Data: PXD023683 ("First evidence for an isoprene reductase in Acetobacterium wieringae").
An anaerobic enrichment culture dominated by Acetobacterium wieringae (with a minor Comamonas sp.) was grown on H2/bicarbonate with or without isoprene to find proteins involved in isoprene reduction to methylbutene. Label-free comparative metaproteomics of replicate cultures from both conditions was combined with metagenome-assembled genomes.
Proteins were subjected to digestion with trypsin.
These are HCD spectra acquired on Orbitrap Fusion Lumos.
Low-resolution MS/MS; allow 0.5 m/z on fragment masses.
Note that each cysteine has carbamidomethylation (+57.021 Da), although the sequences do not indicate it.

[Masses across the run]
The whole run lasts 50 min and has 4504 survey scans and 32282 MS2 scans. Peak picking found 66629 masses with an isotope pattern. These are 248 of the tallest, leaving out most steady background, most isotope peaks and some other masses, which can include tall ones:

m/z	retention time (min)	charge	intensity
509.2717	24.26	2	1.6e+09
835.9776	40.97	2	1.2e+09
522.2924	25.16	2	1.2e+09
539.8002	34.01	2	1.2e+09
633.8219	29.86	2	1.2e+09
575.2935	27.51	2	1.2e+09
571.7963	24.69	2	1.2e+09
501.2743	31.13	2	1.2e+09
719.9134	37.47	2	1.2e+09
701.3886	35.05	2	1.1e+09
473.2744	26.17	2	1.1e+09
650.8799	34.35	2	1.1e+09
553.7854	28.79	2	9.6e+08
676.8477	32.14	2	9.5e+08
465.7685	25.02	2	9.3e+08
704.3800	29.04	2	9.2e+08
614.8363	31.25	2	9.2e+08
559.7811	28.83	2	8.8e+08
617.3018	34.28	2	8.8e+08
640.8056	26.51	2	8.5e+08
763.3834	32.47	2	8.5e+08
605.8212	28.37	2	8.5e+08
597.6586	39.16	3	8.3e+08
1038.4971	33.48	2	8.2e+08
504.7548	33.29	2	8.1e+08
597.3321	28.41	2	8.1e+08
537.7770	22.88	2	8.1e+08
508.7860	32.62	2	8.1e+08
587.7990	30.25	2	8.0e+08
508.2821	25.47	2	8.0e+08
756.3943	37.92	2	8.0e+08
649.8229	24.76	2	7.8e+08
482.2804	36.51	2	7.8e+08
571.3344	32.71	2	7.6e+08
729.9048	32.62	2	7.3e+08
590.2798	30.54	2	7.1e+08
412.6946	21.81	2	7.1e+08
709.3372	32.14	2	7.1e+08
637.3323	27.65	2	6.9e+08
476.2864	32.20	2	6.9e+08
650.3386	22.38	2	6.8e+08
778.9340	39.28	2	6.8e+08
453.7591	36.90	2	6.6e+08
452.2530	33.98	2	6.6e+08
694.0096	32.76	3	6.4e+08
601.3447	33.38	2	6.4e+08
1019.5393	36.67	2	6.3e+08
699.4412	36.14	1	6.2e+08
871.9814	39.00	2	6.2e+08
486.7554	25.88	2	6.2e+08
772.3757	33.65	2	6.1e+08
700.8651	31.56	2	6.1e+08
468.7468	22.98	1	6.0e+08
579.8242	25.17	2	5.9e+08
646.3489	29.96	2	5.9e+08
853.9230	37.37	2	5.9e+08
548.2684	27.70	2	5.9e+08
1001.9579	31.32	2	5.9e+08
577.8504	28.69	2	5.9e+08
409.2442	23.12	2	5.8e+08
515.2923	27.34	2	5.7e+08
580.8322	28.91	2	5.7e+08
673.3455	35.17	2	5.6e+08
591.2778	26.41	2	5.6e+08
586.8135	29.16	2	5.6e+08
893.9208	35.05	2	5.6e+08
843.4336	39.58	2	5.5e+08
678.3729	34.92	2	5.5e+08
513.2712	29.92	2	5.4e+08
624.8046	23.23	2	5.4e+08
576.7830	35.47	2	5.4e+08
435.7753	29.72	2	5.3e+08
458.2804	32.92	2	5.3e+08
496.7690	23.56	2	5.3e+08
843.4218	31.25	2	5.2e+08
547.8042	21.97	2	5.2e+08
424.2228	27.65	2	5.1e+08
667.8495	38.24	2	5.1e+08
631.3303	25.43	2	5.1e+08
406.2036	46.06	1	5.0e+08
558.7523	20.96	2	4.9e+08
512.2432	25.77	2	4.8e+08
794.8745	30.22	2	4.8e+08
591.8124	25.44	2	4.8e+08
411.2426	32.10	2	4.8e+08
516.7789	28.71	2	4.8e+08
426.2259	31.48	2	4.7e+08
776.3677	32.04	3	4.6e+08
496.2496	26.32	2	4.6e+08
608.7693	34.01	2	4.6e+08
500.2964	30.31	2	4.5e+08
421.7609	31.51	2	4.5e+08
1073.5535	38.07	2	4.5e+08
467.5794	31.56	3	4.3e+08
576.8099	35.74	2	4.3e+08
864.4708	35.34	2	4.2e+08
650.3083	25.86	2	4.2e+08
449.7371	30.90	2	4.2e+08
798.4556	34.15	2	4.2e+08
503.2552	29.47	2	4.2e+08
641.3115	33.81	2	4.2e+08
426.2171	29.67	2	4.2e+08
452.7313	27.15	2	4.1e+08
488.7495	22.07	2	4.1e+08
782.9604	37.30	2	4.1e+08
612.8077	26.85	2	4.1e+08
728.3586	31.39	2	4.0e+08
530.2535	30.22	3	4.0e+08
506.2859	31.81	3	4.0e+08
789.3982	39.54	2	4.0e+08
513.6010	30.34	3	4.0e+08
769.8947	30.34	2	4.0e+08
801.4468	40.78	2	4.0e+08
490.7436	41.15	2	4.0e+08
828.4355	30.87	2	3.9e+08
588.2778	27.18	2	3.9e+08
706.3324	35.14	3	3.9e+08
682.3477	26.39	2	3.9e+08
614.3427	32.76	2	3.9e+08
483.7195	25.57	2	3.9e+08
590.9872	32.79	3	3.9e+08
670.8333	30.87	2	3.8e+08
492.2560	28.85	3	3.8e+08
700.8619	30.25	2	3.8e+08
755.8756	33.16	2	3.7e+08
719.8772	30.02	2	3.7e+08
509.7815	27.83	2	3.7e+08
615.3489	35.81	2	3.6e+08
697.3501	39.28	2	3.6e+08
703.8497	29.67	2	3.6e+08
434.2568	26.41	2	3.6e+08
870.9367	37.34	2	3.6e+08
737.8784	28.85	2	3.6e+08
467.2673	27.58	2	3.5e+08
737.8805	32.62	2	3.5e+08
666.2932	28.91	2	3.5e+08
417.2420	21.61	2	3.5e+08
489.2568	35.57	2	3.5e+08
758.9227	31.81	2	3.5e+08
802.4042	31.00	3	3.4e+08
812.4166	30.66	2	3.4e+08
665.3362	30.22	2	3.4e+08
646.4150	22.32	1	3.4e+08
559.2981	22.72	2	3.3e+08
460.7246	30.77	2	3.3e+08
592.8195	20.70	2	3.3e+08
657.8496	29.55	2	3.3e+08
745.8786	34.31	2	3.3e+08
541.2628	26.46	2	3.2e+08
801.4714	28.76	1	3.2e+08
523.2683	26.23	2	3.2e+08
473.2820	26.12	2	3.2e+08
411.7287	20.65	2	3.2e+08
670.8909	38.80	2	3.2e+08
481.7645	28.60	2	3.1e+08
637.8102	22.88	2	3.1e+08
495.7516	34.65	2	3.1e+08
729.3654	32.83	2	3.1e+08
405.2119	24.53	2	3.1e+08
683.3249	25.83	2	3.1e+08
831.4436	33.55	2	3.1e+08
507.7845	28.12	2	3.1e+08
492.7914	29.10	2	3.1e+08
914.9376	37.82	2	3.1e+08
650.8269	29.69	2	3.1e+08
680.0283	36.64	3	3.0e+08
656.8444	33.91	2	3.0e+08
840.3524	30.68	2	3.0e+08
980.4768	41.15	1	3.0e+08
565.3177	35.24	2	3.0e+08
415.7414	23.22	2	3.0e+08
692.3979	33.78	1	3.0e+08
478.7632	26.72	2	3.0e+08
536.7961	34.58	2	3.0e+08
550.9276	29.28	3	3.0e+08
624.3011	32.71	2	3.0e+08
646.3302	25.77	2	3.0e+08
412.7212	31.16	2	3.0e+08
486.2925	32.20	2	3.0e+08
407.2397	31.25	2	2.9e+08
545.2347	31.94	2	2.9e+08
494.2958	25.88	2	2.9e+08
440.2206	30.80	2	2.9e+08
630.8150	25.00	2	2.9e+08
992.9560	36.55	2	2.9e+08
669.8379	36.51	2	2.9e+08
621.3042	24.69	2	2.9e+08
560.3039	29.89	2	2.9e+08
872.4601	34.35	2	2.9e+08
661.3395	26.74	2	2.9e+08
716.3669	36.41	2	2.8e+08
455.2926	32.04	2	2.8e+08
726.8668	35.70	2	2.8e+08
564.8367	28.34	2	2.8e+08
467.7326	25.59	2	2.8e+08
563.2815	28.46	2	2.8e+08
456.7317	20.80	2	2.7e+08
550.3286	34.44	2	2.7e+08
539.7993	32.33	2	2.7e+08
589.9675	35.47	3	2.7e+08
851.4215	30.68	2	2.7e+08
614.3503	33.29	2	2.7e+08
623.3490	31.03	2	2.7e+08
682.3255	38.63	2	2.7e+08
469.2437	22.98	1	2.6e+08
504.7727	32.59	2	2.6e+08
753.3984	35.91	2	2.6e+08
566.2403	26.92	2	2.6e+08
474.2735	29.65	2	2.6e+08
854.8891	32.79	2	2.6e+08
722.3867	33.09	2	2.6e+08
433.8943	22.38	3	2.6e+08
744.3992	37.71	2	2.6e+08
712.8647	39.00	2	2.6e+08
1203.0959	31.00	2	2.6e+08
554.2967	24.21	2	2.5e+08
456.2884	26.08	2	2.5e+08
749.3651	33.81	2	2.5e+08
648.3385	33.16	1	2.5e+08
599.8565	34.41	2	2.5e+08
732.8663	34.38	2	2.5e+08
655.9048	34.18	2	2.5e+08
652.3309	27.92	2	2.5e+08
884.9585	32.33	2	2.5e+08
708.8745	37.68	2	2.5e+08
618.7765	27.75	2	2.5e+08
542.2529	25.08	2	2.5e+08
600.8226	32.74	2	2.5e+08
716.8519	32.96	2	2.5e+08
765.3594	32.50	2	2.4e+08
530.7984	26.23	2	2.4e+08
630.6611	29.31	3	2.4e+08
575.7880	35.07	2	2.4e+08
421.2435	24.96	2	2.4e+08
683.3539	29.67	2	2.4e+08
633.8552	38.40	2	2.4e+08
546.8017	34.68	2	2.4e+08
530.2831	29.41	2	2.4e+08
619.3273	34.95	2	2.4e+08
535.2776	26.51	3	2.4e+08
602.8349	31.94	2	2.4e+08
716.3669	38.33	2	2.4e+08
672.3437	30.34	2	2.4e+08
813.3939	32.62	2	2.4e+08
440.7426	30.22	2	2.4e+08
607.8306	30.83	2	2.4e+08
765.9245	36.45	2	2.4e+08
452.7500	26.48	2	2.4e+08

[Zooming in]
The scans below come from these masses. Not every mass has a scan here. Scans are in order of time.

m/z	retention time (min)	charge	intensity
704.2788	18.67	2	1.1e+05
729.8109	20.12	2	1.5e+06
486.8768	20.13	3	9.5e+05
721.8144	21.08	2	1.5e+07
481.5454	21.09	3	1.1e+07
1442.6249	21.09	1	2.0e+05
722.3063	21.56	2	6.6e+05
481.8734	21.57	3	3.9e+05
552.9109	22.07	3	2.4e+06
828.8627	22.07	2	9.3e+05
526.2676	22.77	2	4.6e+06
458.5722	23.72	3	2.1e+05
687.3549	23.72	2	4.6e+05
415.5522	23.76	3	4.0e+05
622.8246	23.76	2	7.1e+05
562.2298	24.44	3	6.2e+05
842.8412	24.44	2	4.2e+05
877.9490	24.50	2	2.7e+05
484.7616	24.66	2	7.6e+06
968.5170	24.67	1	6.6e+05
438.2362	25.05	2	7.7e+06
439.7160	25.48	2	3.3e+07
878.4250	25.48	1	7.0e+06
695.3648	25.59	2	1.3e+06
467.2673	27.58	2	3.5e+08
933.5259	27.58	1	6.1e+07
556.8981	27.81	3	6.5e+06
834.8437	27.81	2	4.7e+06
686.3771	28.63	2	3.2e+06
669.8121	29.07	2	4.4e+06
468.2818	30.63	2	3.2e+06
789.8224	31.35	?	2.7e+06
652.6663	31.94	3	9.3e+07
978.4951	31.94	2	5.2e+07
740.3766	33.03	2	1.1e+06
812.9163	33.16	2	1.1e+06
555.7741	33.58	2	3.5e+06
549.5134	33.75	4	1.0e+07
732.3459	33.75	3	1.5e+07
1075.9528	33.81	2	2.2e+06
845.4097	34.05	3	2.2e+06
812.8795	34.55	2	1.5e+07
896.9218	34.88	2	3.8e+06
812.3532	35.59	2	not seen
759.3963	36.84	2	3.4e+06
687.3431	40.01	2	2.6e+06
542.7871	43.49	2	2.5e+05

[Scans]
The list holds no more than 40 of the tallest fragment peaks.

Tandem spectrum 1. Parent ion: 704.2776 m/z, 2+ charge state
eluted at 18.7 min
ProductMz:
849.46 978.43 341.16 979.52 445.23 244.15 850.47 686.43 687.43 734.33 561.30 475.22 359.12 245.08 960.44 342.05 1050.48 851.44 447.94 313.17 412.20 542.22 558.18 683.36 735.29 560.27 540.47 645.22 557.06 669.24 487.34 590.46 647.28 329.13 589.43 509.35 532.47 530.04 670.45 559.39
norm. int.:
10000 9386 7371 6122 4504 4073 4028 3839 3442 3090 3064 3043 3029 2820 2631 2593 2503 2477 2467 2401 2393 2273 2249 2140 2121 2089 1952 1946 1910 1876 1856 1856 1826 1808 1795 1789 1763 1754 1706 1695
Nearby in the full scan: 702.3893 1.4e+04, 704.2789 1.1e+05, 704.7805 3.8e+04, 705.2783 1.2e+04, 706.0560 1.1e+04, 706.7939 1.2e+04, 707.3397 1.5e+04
Peak assignments: 849.46 y8, 978.43 y9, 341.16 b3-H2O or y3-NH3, 979.52 y9 isotope, 445.23 y4, 244.15 y2, 850.47 y8 isotope, 734.33 y7, 359.12 b3, 245.08 b2, 960.44 y9-H2O, 1050.48 b10, 412.20 b4-H2O, 542.22 b5-NH3 or y5-H2O, 560.27 y5, 647.28 y6
Call: EDNAEDSSDSNPK
Match confidence: firm
Not ruled out: none

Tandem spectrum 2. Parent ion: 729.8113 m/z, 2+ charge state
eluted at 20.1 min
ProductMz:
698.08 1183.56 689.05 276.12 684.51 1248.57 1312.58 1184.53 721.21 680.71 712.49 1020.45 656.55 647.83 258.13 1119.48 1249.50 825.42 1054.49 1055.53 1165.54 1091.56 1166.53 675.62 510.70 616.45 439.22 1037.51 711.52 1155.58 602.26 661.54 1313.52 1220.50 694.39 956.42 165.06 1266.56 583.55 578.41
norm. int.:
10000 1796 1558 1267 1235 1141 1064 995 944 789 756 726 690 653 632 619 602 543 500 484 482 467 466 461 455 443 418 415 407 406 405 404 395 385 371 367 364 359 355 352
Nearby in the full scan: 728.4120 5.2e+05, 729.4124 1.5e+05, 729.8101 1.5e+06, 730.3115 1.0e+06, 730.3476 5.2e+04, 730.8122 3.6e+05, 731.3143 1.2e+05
Peak assignments: 1183.56 y9, 276.12 b2 or y2, 1312.58 b10, 1184.53 y9 isotope, 1020.45 b8, 825.42 y6, 1054.49 y8, 510.70 b8++, 439.22 y3, 1037.51 y8-NH3, 1155.58 a9, 1313.52 b10 isotope
Call: M[+15.9949]QENDRETYEK
Match confidence: firm
Not ruled out: none

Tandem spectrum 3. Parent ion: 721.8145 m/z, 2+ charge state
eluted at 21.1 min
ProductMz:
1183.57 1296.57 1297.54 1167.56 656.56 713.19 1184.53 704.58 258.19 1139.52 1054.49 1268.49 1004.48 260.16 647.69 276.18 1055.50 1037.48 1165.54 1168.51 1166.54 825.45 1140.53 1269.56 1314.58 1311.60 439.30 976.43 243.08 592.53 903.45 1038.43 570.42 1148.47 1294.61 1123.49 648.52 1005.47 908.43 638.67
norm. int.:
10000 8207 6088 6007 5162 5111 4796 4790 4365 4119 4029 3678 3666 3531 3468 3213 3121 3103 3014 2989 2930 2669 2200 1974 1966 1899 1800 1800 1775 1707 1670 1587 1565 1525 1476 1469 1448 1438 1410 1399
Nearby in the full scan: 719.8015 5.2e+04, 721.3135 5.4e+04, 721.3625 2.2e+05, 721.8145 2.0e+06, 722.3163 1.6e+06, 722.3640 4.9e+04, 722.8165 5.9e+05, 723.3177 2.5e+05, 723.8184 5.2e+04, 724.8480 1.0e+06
Compared with scan 2, this peptide measures about 15.99 Da lighter. Recurring here: scan 2's y3, y6, y8 and y9. Moved by the same mass: that scan's b8 to 1004.48, b10 to 1296.57.
Peak assignments: 1183.57 y9, 1296.57 b10, 1297.54 b10 isotope, 1167.56 b9, 656.56 y10++, 713.19 p-H2O++, 1184.53 y9 isotope, 258.19 y2-H2O, 1054.49 y8, 1004.48 b8, 260.16 b2, 276.18 y2, 1055.50 y8 isotope, 1168.51 b9 isotope, 825.45 y6, 1311.60 y10, 439.30 y3, 976.43 a8, 243.08 b2-NH3, 592.53 y9++, 903.45 b7, 1294.61 y10-NH3, 1005.47 b8 isotope
Call: MQENDRETYEK
Match confidence: firm
Not ruled out: none

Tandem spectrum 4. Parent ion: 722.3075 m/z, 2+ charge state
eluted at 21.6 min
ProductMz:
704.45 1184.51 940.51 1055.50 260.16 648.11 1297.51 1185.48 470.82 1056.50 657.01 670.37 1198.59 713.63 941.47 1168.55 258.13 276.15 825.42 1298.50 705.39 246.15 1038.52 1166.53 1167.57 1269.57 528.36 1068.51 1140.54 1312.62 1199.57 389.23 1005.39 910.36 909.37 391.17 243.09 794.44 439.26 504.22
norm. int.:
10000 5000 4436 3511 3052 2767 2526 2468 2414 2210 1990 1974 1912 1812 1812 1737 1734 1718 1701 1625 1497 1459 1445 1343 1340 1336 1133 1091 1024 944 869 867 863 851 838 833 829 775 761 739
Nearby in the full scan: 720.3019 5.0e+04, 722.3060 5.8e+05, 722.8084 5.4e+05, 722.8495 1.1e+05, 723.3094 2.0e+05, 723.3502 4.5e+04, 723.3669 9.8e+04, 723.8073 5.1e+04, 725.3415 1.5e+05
Compared with scan 3, the neutral mass is about 0.99 Da heavier. Shared peaks include scan 3's b2, y2, y3, y6 and y10++.
Peak assignments: 1184.51 y9, 940.51 y7, 1055.50 y8, 260.16 b2, 1297.51 b10, 1185.48 y9 isotope, 470.82 y7++, 1056.50 y8 isotope, 657.01 y10++, 713.63 p-H2O++, 941.47 y7 isotope, 1168.55 b9, 258.13 y2-H2O, 276.15 y2, 825.42 y6, 1298.50 b10 isotope, 1038.52 y8-NH3, 1166.53 y9-H2O, 1269.57 a10, 528.36 y8++, 1312.62 y10, 389.23 b3, 1005.39 b8, 243.09 b2-NH3, 439.26 y3, 504.22 b4
Call: MQEN[+0.9840]DRETYEK
Match confidence: firm
Not ruled out: none

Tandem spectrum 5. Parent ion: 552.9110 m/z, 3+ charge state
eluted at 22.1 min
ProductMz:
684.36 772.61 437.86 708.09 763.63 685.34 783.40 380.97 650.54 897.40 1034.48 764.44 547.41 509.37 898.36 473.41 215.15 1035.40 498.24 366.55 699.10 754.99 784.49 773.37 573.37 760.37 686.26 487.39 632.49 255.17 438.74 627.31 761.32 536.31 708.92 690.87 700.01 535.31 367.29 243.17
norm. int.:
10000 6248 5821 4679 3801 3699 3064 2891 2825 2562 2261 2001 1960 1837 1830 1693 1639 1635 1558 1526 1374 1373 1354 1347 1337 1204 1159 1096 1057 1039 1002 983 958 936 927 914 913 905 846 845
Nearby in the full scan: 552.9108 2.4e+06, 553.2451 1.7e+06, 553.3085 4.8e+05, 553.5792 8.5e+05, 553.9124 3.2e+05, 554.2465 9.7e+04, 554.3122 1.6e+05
Peak assignments: 684.36 y5, 772.61 y12++, 437.86 b7++, 708.09 y11++, 685.34 y5 isotope, 783.40 y6, 380.97 b6++, 650.54 y10++, 897.40 y7, 1034.48 y8, 898.36 y7 isotope, 215.15 a2, 1035.40 y8 isotope, 498.24 y3, 784.49 y6 isotope, 760.37 b6, 487.39 b8++, 627.31 y4, 243.17 b2
Call: IEDHQHNVGECYR
Match confidence: firm
Not ruled out: none

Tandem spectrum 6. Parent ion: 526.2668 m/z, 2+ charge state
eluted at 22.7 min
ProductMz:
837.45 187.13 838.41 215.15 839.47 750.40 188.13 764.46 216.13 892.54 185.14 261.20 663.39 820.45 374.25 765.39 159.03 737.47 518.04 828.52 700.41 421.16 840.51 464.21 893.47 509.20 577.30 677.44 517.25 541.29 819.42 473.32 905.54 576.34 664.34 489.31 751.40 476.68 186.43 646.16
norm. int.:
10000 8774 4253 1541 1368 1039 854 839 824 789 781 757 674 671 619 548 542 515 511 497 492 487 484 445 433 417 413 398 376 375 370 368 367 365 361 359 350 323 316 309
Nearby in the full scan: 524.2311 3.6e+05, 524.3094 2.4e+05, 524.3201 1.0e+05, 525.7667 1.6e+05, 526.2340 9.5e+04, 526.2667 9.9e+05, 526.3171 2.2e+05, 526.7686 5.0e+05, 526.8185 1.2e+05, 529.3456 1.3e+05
Peak assignments: 837.45 y8, 187.13 a2, 838.41 y8 isotope, 215.15 b2, 750.40 y7, 261.20 y2, 663.39 y6, 820.45 y8-NH3, 374.25 y3, 517.25 p-H2O++, 819.42 y8-H2O, 905.54 b9, 576.34 y5, 664.34 y6 isotope, 489.31 y4, 751.40 y7 isotope
Call: TISSSSDLNK
Match confidence: firm
Not ruled out: none

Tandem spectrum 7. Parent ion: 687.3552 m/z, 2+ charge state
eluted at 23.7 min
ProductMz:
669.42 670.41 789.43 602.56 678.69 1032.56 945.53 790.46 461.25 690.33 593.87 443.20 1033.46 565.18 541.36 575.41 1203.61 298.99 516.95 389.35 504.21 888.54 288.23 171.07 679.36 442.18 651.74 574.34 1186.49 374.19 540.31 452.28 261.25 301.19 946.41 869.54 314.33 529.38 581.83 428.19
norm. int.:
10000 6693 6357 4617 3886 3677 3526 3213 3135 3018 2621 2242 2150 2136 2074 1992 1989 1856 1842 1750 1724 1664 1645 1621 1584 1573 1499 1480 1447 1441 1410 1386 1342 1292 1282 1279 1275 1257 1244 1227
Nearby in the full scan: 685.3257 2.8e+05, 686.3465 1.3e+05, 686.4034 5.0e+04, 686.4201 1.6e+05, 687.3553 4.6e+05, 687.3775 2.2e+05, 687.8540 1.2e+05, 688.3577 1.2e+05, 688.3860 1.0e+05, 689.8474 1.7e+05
Peak assignments: 789.43 y7, 602.56 y12++, 678.69 p-H2O++, 1032.56 y10, 945.53 y9, 790.46 y7 isotope, 690.33 y6, 1033.46 y10 isotope, 575.41 y5, 1203.61 y12, 516.95 y10++, 389.35 y3, 504.21 y4, 888.54 y8, 171.07 b2, 1186.49 y12-NH3, 261.25 y2, 946.41 y9 isotope
Call: GLGNSGVVDADKNK
Match confidence: firm
Not ruled out: none

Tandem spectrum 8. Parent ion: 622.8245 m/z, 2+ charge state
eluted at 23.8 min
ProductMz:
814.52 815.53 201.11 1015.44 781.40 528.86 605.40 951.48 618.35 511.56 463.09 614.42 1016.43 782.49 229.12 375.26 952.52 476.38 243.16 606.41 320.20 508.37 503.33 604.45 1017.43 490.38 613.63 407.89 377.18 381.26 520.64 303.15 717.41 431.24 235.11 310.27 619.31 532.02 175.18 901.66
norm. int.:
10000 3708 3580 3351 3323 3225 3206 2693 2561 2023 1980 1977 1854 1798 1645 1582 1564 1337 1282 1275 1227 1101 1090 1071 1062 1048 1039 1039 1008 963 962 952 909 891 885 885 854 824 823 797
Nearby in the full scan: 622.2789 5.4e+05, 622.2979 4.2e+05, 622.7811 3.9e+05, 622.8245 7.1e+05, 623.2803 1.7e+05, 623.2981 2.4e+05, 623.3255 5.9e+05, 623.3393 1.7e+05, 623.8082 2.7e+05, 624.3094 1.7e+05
Peak assignments: 814.52 y7, 815.53 y7 isotope, 528.86 y9++, 951.48 b9-H2O, 618.35 y5, 375.26 y3, 490.38 y4, 407.89 y7++, 303.15 b3, 717.41 y6, 431.24 b4, 619.31 y5 isotope, 175.18 y1
Call: GMNQPVKDVTR
Match confidence: firm
Not ruled out: none

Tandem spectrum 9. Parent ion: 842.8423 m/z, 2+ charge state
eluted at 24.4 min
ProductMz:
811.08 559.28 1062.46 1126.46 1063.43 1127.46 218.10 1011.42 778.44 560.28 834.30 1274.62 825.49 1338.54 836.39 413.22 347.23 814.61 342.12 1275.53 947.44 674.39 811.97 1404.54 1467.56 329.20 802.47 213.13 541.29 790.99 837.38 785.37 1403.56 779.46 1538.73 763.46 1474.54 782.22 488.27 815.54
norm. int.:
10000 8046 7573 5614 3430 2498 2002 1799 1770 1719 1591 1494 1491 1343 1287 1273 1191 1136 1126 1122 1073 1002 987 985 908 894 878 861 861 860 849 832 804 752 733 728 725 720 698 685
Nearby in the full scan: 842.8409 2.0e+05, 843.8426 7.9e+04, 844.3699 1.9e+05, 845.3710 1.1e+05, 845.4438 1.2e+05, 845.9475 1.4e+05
Peak assignments: 559.28 y5, 1126.46 b9, 1127.46 b9 isotope, 218.10 y2, 1011.42 b8, 560.28 y5 isotope, 1338.54 b11, 836.39 a7, 347.23 y3, 674.39 y6, 1467.56 b12, 329.20 y3-H2O, 541.29 y5-H2O, 785.37 y13++, 1538.73 b13, 488.27 b4
Call: DTDRDNFM[+15.9949]DPDEAK
Match confidence: firm
Not ruled out: none

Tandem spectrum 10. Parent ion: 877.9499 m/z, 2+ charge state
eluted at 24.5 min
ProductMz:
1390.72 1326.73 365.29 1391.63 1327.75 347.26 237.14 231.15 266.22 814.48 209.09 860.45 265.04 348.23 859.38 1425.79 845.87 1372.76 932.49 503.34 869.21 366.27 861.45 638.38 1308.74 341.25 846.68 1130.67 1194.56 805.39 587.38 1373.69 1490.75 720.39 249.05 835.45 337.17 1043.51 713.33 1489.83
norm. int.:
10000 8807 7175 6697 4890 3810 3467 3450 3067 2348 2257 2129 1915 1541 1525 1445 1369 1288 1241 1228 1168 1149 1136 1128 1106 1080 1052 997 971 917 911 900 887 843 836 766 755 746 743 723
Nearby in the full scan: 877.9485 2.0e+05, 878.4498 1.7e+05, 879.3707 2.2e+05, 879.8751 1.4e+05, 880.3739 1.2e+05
Peak assignments: 1390.72 y12, 365.29 b3, 1391.63 y12 isotope, 347.26 b3-H2O, 266.22 b2, 1372.76 y12-H2O, 932.49 y8, 869.21 p-H2O++, 366.27 b3 isotope, 638.38 y11-H2O++, 341.25 y3, 1194.56 y10, 587.38 y5, 1373.69 y12-H2O isotope, 249.05 b2-NH3, 337.17 a3, 1489.83 y13
Call: KHVPVYVTEDM[+15.9949]VGHK
Match confidence: firm
Not ruled out: none

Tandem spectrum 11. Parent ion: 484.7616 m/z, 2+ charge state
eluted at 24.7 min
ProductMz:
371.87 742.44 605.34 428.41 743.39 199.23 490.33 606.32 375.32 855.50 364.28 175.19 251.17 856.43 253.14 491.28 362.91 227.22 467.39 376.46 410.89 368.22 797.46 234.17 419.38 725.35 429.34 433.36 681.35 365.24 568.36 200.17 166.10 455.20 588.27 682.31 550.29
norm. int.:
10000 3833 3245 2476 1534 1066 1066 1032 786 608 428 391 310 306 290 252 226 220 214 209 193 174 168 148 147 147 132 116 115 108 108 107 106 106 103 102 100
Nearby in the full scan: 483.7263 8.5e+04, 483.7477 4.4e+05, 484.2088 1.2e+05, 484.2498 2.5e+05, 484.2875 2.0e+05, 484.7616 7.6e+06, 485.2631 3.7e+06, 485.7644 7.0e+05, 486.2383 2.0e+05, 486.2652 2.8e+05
Peak assignments: 371.87 y6++, 742.44 y6, 605.34 y5, 428.41 y7++, 743.39 y6 isotope, 199.23 a2, 490.33 y4, 606.32 y5 isotope, 375.32 y3, 855.50 y7, 364.28 b3, 175.19 y1, 856.43 y7 isotope, 491.28 y4 isotope, 362.91 y6-H2O++, 227.22 b2, 376.46 y3 isotope, 681.35 b6, 365.24 b3 isotope
Call: ILHDDSLR
Match confidence: firm
Not ruled out: none

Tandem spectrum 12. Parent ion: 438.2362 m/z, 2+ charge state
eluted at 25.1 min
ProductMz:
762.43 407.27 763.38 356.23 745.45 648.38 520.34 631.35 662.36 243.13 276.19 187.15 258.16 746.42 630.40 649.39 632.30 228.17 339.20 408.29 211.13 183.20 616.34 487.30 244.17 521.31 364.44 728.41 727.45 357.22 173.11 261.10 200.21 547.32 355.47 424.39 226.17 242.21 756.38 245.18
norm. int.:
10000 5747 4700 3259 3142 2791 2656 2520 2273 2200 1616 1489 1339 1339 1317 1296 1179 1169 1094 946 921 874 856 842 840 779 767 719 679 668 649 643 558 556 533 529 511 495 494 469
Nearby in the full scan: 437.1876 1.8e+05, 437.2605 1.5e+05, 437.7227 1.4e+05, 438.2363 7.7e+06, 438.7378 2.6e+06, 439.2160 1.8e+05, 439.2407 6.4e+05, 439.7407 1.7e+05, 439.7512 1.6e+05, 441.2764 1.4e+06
Peak assignments: 762.43 y6, 407.27 y3, 763.38 y6 isotope, 356.23 b3, 648.38 y5, 520.34 y4, 631.35 y5-NH3, 276.19 y2, 258.16 y2-H2O, 630.40 y5-H2O, 649.39 y5 isotope, 632.30 y5-NH3 isotope, 228.17 b2, 339.20 b3-NH3, 408.29 y3 isotope, 211.13 b2-NH3, 521.31 y4 isotope, 357.22 b3 isotope, 200.21 a2
Call: INQIMEK
Match confidence: good
Not ruled out: none

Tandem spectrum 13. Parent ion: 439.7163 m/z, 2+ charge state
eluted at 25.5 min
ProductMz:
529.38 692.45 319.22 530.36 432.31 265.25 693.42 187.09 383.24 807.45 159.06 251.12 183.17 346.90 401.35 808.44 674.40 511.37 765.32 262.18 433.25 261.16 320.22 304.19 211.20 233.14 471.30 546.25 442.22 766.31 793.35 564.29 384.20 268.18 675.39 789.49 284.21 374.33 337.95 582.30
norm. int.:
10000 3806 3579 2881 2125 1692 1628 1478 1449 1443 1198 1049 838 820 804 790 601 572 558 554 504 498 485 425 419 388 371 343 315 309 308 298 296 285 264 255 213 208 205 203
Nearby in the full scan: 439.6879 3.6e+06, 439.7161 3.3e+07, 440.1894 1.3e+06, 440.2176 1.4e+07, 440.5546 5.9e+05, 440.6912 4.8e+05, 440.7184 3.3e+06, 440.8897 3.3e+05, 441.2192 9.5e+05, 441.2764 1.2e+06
Peak assignments: 529.38 y5, 692.45 y6, 319.22 y3, 530.36 y5 isotope, 432.31 y4, 265.25 y5++, 693.42 y6 isotope, 187.09 b2, 807.45 y7, 159.06 a2, 346.90 y6++, 808.44 y7 isotope, 674.40 y6-H2O, 511.37 y5-H2O, 262.18 y2, 433.25 y4 isotope, 789.49 y7-H2O
Call: ADYPIGDK
Match confidence: firm
Not ruled out: none

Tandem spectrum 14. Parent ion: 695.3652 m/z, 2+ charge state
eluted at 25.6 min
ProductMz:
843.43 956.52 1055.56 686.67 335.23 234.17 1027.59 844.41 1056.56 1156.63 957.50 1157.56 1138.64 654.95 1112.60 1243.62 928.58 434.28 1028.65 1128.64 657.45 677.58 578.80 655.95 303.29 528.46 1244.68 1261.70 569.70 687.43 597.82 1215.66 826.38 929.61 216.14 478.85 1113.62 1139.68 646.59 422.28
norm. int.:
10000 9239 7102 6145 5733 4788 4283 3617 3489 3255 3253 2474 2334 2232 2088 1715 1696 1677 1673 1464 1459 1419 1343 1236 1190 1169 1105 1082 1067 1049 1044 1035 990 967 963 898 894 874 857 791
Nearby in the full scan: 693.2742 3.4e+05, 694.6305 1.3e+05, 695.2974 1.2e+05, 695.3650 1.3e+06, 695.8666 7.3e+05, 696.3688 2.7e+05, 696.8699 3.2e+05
Peak assignments: 843.43 b7, 956.52 b8, 1055.56 b9, 686.67 p-H2O++, 335.23 y3, 234.17 y2, 844.41 b7 isotope, 1056.56 b9 isotope, 1156.63 b10, 957.50 b8 isotope, 1157.56 b10 isotope, 1138.64 b10-H2O, 1243.62 b11, 434.28 y4, 1128.64 a10, 657.45 b5, 578.80 b10++, 528.46 b9++ or b4, 1244.68 b11 isotope, 1215.66 y11-H2O or a11, 826.38 b7-NH3, 216.14 y2-H2O, 478.85 b8++, 1139.68 b10-H2O isotope, 422.28 b7++
Call: RLEEEGEIVTSK
Match confidence: firm
Not ruled out: none

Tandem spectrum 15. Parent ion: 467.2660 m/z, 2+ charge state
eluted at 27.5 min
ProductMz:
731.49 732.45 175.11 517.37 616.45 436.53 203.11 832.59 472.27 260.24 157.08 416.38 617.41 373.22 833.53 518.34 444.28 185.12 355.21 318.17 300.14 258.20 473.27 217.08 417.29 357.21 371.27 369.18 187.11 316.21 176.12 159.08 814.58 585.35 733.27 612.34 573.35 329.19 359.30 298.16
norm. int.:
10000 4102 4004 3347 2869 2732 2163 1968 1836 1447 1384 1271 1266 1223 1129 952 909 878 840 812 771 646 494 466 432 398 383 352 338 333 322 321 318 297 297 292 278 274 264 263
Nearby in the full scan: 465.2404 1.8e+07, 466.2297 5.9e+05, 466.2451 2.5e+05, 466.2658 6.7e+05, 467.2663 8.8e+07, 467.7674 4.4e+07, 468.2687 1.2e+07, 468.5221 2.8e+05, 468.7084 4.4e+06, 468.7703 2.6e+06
Peak assignments: 731.49 y7, 732.45 y7 isotope, 175.11 a2, 517.37 y5, 616.45 y6, 203.11 b2, 832.59 y8, 260.24 y2, 416.38 y4, 617.41 y6 isotope, 833.53 y8 isotope, 518.34 b5, 185.12 b2-H2O, 318.17 b3, 300.14 b3-H2O, 814.58 y8-H2O, 359.30 y3
Call: TTDVTGVIK
Match confidence: firm
Not ruled out: none

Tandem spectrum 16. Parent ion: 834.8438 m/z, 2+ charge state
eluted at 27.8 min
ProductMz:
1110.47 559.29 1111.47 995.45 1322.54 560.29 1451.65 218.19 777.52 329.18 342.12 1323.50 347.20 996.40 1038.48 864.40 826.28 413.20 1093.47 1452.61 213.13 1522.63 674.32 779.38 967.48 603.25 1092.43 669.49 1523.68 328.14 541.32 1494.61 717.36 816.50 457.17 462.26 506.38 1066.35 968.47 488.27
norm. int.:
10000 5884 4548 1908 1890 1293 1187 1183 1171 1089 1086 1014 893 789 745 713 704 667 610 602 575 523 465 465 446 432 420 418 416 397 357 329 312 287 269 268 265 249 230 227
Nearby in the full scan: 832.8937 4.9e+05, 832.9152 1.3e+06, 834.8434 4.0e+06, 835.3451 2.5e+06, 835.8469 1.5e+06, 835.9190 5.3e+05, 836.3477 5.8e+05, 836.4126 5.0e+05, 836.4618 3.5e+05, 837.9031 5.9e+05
Relative to scan 9, this peptide measures about 16.00 Da lighter. The peaks in common include that scan's b4, y2, y3, y5 and y6. Shifted by that mass: that scan's b8 to 995.45, b9 to 1110.47, b11 to 1322.54, b12 to 1451.65, b13 to 1522.63.
Peak assignments: 1110.47 b9, 559.29 y5, 1111.47 b9 isotope, 995.45 b8, 1322.54 b11, 560.29 y5 isotope, 1451.65 b12, 218.19 y2, 777.52 y13++, 329.18 y3-H2O, 1323.50 b11 isotope, 347.20 y3, 996.40 b8 isotope, 864.40 b7, 1093.47 b9-NH3, 1522.63 b13, 674.32 y6, 967.48 a8, 603.25 b5, 1092.43 b9-H2O, 669.49 y11++, 1523.68 b13 isotope, 541.32 y5-H2O, 1494.61 a13, 717.36 b6, 462.26 y4, 1066.35 y9, 488.27 b4
Call: DTDRDNFMDPDEAK
Match confidence: firm
Not ruled out: none

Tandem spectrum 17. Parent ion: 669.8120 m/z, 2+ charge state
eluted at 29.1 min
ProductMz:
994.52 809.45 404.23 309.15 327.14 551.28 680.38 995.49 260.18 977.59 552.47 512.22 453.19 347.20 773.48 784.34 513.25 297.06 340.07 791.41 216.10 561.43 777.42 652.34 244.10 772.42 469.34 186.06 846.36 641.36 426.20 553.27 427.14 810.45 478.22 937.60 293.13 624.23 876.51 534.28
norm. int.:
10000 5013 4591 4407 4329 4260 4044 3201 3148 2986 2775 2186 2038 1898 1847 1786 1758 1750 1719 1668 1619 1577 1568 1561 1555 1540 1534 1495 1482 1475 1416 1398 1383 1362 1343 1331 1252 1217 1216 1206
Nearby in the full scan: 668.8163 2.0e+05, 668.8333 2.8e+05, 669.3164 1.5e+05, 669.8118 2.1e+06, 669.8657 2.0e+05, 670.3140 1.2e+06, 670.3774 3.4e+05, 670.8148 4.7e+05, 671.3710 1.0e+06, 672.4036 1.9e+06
Peak assignments: 994.52 y9, 809.45 y7, 404.23 y4, 327.14 b3-H2O, 551.28 y5, 680.38 y6, 995.49 y9 isotope, 260.18 y2, 512.22 b5-H2O, 347.20 y3, 791.41 y7-H2O, 469.34 y8++, 810.45 y7 isotope, 937.60 y8, 534.28 y5-NH3
Call: ESQGQEEFGSKL
Match confidence: firm
Not ruled out: none

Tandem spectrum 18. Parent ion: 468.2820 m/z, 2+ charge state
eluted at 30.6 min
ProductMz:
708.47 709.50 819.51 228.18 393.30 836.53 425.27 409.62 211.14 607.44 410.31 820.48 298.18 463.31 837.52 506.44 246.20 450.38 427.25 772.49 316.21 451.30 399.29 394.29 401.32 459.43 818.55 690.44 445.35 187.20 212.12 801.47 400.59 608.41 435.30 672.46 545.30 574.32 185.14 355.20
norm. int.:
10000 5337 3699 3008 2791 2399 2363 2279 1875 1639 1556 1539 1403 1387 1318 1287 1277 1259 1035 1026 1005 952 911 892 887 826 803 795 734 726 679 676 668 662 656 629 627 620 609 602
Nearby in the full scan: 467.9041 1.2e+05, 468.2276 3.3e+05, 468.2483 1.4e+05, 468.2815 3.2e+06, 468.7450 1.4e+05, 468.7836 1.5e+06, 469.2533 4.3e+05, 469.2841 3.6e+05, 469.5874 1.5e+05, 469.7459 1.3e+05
Peak assignments: 708.47 y6, 709.50 y6 isotope, 819.51 y7-NH3, 228.18 b2, 393.30 y3, 836.53 y7, 211.14 b2-NH3, 607.44 y5, 820.48 y7-NH3 isotope, 837.52 y7 isotope, 506.44 y4, 246.20 y2, 772.49 b7-NH3, 394.29 y3 isotope, 459.43 p-H2O++, 818.55 y7-H2O, 608.41 y5 isotope, 672.46 b6-H2O
Call: VQTTIFVK
Match confidence: firm
Not ruled out: none

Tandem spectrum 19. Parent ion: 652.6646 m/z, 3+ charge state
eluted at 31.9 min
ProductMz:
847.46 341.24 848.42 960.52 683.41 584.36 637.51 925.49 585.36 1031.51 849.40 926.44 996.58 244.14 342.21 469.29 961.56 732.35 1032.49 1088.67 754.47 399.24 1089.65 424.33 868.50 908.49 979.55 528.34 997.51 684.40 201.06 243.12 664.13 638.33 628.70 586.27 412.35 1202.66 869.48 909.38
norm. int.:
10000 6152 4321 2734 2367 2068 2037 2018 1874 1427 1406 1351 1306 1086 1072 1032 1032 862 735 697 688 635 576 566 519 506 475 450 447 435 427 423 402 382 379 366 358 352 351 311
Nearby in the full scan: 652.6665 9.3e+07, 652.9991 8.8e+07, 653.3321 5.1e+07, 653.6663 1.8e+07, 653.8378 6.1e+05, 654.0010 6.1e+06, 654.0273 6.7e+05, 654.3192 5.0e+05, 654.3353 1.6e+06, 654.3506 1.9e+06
Peak assignments: 847.46 b7, 341.24 y3, 848.42 b7 isotope, 960.52 b8, 683.41 y7, 584.36 y6, 637.51 b12++, 925.49 y10, 1031.51 b9, 926.44 y10 isotope, 996.58 y11, 244.14 y2, 469.29 y5, 961.56 b8 isotope, 732.35 b6, 1032.49 b9 isotope, 1088.67 b10, 754.47 y8, 399.24 b3, 1089.65 b10 isotope, 424.33 b7++, 868.50 y9, 908.49 y10-NH3, 979.55 y11-NH3, 528.34 b4, 997.51 y11 isotope, 684.40 y7 isotope, 412.35 y4, 1202.66 b11, 869.48 y9 isotope, 909.38 y10-NH3 isotope
Call: RLEEGFDIAGNAVDGAPPK
Match confidence: firm
Not ruled out: none

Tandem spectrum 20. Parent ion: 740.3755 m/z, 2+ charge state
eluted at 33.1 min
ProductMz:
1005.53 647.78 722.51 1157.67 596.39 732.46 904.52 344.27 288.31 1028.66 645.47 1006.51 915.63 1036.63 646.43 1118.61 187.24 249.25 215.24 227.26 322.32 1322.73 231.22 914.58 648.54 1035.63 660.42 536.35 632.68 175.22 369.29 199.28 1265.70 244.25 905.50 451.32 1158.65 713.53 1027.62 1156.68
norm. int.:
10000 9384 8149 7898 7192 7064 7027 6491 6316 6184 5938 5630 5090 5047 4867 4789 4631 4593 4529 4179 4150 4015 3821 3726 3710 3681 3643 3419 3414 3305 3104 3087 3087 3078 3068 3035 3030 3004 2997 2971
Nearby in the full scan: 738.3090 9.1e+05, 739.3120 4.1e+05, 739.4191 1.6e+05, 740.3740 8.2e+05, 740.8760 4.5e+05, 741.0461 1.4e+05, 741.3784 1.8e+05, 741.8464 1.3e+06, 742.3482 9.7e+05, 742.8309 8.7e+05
Peak assignments: 1005.53 y10, 732.46 y7, 904.52 y9, 344.27 b3-H2O, 288.31 y2, 645.47 y6, 1006.51 y10 isotope, 1118.61 y11, 249.25 b2, 231.22 b2-H2O, 175.22 y1, 905.50 y9 isotope
Call: FTIITGN[+0.9840]SAGNDIR
Match confidence: good
Not ruled out: FTIITGNSAGN[+0.9840]DIR (speculative)

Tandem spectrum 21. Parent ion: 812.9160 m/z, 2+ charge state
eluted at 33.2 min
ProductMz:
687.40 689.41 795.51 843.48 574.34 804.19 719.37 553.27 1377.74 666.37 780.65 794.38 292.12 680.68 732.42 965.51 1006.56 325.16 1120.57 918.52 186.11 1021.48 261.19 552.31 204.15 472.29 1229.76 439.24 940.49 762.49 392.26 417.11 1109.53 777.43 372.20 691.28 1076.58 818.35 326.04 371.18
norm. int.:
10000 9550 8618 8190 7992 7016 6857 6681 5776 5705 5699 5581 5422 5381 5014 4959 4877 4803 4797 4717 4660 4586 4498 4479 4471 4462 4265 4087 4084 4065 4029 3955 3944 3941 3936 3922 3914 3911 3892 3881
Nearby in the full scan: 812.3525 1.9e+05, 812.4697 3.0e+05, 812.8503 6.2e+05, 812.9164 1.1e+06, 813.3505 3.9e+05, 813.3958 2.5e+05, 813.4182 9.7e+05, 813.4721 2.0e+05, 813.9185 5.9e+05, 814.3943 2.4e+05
Peak assignments: 804.19 p-H2O++, 719.37 y6, 1120.57 b10, 186.11 b2, 1021.48 b9, 261.19 y2, 392.26 y3, 1076.58 y9, 818.35 y7
Call: KGYTVEEVDVLMNK
Match confidence: firm
Not ruled out: none

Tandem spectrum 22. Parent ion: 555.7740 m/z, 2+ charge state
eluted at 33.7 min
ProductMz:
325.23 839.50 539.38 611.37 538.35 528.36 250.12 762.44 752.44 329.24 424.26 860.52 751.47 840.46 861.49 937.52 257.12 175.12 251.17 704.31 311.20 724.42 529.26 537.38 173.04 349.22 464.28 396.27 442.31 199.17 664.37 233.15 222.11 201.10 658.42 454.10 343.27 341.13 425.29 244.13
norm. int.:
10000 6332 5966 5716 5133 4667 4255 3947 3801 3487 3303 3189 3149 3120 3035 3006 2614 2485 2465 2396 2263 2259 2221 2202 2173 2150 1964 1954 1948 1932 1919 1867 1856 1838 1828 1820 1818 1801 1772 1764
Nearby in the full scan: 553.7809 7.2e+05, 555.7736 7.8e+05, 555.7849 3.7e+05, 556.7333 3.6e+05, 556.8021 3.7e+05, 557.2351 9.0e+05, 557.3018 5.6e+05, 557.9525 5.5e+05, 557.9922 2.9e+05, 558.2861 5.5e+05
Peak assignments: 839.50 y7, 611.37 y5, 840.46 y7 isotope, 175.12 y1, 724.42 y6, 173.04 b2, 464.28 y4, 244.13 a3
Call: DGVDIFTSTR
Match confidence: good
Not ruled out: none

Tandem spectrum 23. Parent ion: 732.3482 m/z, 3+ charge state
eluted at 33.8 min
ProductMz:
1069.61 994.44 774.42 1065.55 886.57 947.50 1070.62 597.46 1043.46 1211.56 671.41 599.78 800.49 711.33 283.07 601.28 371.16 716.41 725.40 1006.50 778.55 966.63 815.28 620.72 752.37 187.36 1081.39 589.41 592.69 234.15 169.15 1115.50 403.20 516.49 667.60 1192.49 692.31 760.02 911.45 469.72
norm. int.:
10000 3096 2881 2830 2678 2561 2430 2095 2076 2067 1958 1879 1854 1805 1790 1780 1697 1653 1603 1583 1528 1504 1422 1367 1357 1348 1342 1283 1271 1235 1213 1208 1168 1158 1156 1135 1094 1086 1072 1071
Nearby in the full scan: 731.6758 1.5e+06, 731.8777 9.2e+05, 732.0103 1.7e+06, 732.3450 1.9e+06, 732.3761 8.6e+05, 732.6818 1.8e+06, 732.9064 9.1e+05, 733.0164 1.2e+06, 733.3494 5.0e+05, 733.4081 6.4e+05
Peak assignments: 994.44 y7, 774.42 y5, 886.57 b8, 597.46 b5 or y9-NH3++, 711.33 b13++, 601.28 b11++, 815.28 b7, 1081.39 y8
Call: TQTHEAFAVESGYWHLYR
Match confidence: firm
Not ruled out: none

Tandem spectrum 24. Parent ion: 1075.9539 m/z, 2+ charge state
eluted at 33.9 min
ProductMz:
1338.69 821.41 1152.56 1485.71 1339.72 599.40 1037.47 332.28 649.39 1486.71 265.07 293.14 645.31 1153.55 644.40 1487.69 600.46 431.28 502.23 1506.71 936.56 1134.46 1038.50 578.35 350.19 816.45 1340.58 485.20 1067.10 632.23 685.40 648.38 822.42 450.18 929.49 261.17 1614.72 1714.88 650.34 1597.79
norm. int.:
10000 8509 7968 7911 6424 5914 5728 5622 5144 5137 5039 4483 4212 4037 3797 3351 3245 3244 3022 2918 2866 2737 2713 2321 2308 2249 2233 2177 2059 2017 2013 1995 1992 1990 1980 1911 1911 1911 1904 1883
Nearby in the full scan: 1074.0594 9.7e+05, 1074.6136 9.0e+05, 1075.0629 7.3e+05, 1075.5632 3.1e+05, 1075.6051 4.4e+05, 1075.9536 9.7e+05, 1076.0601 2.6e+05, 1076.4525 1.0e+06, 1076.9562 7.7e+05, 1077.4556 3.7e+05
Peak assignments: 1338.69 y12, 821.41 y8, 1152.56 y11, 1485.71 y13, 1339.72 y12 isotope, 1037.47 y10, 332.28 y3, 649.39 y6, 1486.71 y13 isotope, 265.07 a2, 293.14 b2, 1153.55 y11 isotope, 431.28 y4, 936.56 y9, 1134.46 y11-H2O, 1038.50 y10 isotope, 350.19 b3, 1067.10 p-H2O++, 648.38 b6-H2O, 822.42 y8 isotope, 261.17 y2, 1714.88 y15, 650.34 y6 isotope
Call: YEGSTQFWDTDGDSMVANK
Match confidence: firm
Not ruled out: none

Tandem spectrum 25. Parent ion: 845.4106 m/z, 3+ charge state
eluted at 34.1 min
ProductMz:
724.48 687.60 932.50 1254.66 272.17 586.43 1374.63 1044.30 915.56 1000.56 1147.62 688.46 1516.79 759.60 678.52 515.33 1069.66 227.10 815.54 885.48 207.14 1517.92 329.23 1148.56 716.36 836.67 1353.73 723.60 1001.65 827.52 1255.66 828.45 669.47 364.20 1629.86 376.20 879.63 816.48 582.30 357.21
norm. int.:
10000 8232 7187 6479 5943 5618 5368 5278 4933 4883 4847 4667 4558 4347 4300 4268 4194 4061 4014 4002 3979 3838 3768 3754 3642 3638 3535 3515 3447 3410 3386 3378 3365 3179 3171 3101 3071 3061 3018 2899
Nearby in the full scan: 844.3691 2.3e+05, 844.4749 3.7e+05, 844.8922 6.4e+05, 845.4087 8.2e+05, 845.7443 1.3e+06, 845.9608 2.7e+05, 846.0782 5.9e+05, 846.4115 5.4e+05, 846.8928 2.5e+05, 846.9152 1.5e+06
Peak assignments: 724.48 b14-H2O++, 687.60 y6, 932.50 y9, 1254.66 y12, 586.43 y5, 1044.30 y19++, 1000.56 b10-H2O, 688.46 y6 isotope, 1516.79 y14, 1069.66 y10, 815.54 y15++, 1517.92 y14 isotope, 1353.73 y13, 1001.65 b10-H2O isotope, 1255.66 y12 isotope, 1629.86 y15, 376.20 y3, 879.63 y16++, 357.21 y10+++
Call: GGVSFEEAQIYVNAHGTSTPLNDK
Match confidence: good
Not ruled out: none

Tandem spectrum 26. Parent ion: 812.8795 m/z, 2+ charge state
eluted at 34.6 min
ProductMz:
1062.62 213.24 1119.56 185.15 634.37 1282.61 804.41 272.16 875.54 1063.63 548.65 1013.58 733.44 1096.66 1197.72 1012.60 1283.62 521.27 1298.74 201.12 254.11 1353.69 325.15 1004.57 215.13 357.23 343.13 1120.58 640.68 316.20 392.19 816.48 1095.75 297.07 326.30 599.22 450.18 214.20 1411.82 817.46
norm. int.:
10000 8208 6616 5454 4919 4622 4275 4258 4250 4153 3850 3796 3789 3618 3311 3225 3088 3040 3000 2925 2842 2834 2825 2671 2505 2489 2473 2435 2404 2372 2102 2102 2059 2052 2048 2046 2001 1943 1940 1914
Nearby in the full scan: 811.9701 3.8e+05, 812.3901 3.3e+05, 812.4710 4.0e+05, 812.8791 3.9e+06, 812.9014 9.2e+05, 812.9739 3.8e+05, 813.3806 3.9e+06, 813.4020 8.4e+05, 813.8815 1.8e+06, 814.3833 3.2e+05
Peak assignments: 1119.56 y10, 634.37 y5, 1282.61 y11, 804.41 y7, 272.16 b3, 875.54 y8, 733.44 y6, 1283.62 y11 isotope, 521.27 y4, 201.12 b2, 254.11 b3-H2O, 1353.69 y12, 325.15 b4-H2O, 1004.57 y9, 343.13 b4, 1120.58 y10 isotope, 392.19 y3
Call: EAAAYDEAAVLENMK
Match confidence: firm
Not ruled out: none

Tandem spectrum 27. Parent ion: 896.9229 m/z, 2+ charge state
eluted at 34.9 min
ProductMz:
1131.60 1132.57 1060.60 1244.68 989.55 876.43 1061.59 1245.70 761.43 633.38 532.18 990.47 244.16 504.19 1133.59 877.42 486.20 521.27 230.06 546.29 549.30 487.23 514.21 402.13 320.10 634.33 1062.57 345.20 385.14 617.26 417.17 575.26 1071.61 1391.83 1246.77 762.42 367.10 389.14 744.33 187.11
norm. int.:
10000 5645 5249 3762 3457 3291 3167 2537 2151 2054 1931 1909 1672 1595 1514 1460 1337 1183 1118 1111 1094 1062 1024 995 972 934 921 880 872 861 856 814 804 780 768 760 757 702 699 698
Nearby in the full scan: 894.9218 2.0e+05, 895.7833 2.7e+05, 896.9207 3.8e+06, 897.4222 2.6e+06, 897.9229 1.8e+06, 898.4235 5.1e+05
Peak assignments: 1131.60 y12, 1132.57 y12 isotope, 1060.60 y11, 1244.68 y13, 989.55 y10, 876.43 y9, 1061.59 y11 isotope, 1245.70 y13 isotope, 761.43 y8, 633.38 y7, 532.18 b5-NH3, 990.47 y10 isotope, 244.16 y2, 877.42 y9 isotope, 521.27 a5, 230.06 b2, 546.29 y6, 549.30 b5, 402.13 b4, 345.20 y3 or b3, 385.14 b4-NH3, 1391.83 y14, 762.42 y8 isotope, 744.33 y8-NH3
Call: NDN[+0.9840]GFIAALDQSGGSTPK
Match confidence: good
Not ruled out: none

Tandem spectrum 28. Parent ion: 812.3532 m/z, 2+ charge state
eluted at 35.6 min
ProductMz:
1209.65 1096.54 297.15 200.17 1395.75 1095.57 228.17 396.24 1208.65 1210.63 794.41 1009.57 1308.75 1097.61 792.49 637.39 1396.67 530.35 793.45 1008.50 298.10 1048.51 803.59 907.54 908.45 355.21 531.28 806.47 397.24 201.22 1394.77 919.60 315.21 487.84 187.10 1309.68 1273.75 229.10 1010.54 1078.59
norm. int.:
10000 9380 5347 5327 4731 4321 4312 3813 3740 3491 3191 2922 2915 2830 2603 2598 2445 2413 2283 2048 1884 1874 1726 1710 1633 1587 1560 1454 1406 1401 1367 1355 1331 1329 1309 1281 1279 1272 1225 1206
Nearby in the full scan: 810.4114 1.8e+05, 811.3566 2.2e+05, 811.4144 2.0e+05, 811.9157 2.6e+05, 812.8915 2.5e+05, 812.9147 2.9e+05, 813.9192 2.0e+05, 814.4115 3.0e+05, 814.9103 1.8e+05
Peak assignments: none made
Call: unknown

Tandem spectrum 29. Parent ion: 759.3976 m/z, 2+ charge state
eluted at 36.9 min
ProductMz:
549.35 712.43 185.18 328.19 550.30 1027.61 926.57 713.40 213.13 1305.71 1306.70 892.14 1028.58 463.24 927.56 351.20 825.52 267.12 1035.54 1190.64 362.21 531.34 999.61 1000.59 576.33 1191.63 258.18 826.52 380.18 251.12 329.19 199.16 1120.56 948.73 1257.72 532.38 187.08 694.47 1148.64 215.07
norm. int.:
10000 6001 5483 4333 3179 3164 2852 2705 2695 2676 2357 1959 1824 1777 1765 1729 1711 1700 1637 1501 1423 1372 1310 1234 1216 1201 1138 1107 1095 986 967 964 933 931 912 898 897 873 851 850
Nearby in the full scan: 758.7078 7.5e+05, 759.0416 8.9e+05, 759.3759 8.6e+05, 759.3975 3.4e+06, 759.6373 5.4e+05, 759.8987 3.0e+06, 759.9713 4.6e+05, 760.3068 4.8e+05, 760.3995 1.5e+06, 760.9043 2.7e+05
Peak assignments: 549.35 y5, 712.43 y6, 185.18 a2, 328.19 b3, 550.30 y5 isotope, 1027.61 y9, 926.57 y8, 713.40 y6 isotope, 213.13 b2, 1305.71 y11, 1306.70 y11 isotope, 1028.58 y9 isotope, 463.24 a4, 927.56 y8 isotope, 351.20 y3, 825.52 y7, 1190.64 y10, 531.34 y5-H2O, 1191.63 y10 isotope, 826.52 y7 isotope, 187.08 y2-NH3, 694.47 y6-H2O
Call: VLDYTTIYPTFGK
Match confidence: firm
Not ruled out: none

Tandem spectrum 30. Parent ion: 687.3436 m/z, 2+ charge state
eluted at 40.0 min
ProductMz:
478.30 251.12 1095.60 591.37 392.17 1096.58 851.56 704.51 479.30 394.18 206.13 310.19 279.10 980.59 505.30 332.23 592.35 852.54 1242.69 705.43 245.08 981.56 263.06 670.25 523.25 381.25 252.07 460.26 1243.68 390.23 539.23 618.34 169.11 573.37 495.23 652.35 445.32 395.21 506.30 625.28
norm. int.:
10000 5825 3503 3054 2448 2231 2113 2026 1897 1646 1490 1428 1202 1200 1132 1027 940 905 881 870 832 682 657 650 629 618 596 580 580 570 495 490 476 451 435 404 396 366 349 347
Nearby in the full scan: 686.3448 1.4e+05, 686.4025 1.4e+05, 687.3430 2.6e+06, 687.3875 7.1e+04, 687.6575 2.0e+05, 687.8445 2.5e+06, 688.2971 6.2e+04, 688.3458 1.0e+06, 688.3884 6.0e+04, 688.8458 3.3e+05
Peak assignments: 478.30 y4, 251.12 a2, 1095.60 y9, 591.37 y5, 1096.58 y9 isotope, 851.56 y7, 704.51 y6, 479.30 y4 isotope, 394.18 b3, 310.19 y2, 279.10 b2, 980.59 y8, 505.30 b4-H2O, 592.35 y5 isotope, 852.54 y7 isotope, 1242.69 y10, 705.43 y6 isotope, 981.56 y8 isotope, 670.25 b5, 523.25 b4, 381.25 y3, 460.26 y4-H2O, 1243.68 y10 isotope, 573.37 y5-H2O, 495.23 a4, 652.35 b5-H2O, 395.21 b3 isotope, 506.30 b4-H2O isotope
Call: MFDEFILPAYK
Match confidence: firm
Not ruled out: none

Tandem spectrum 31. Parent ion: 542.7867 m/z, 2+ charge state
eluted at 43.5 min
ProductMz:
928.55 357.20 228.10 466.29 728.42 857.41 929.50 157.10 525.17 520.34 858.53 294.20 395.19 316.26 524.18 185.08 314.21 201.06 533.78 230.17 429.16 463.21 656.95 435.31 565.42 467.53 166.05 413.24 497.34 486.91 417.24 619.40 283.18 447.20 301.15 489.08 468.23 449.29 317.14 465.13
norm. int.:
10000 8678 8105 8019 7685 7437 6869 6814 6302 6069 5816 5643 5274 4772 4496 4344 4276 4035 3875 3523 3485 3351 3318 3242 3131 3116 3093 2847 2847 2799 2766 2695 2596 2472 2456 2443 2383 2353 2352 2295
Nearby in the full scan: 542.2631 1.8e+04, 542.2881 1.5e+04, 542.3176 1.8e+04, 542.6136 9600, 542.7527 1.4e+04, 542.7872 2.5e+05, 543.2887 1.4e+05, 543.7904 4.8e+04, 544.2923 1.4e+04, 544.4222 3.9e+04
Peak assignments: 928.55 y8, 357.20 b3, 228.10 b2, 466.29 y4, 728.42 y6, 857.41 y7, 929.50 y8 isotope, 157.10 b1, 520.34 b4, 294.20 y2, 395.19 y3, 533.78 p-H2O++, 429.16 y7++, 565.42 y5, 166.05 y1, 619.40 b5, 283.18 y5++, 449.29 y4-NH3, 465.13 y8++
Call: [+43.0058]-LAEYVATKF
Match confidence: good
Not ruled out: none

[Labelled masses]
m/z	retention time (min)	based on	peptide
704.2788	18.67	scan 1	EDNAEDSSDSNPK
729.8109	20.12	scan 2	M[+15.9949]QENDRETYEK
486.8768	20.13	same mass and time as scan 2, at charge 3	M[+15.9949]QENDRETYEK
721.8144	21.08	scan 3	MQENDRETYEK
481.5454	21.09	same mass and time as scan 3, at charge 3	MQENDRETYEK
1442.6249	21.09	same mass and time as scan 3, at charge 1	MQENDRETYEK
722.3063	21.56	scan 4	MQEN[+0.9840]DRETYEK
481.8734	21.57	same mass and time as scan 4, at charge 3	MQEN[+0.9840]DRETYEK
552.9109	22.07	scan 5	IEDHQHNVGECYR
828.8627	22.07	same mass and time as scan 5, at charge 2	IEDHQHNVGECYR
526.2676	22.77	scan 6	TISSSSDLNK
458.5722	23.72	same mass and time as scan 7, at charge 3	GLGNSGVVDADKNK
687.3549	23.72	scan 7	GLGNSGVVDADKNK
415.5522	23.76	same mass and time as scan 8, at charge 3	GMNQPVKDVTR
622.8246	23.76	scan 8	GMNQPVKDVTR
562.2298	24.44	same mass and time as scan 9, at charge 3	DTDRDNFM[+15.9949]DPDEAK
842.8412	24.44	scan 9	DTDRDNFM[+15.9949]DPDEAK
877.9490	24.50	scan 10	KHVPVYVTEDM[+15.9949]VGHK
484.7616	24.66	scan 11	ILHDDSLR
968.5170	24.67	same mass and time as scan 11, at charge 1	ILHDDSLR
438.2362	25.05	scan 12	INQIMEK
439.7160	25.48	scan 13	ADYPIGDK
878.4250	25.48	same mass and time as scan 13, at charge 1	ADYPIGDK
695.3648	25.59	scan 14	RLEEEGEIVTSK
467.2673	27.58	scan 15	TTDVTGVIK
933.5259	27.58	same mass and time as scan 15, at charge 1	TTDVTGVIK
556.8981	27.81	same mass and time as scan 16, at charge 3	DTDRDNFMDPDEAK
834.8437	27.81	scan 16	DTDRDNFMDPDEAK
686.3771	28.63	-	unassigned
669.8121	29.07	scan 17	ESQGQEEFGSKL
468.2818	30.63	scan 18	VQTTIFVK
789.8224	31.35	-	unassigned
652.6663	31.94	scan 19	RLEEGFDIAGNAVDGAPPK
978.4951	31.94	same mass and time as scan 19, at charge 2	RLEEGFDIAGNAVDGAPPK
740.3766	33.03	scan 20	FTIITGN[+0.9840]SAGNDIR (site uncertain)
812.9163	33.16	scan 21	KGYTVEEVDVLMNK
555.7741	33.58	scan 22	DGVDIFTSTR
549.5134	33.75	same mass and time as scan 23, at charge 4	TQTHEAFAVESGYWHLYR
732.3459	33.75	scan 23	TQTHEAFAVESGYWHLYR
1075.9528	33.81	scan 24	YEGSTQFWDTDGDSMVANK
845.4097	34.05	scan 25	GGVSFEEAQIYVNAHGTSTPLNDK
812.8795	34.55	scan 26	EAAAYDEAAVLENMK
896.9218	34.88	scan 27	NDN[+0.9840]GFIAALDQSGGSTPK
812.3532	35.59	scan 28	unassigned
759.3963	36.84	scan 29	VLDYTTIYPTFGK
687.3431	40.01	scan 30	MFDEFILPAYK
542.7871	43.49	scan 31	[+43.0058]-LAEYVATKF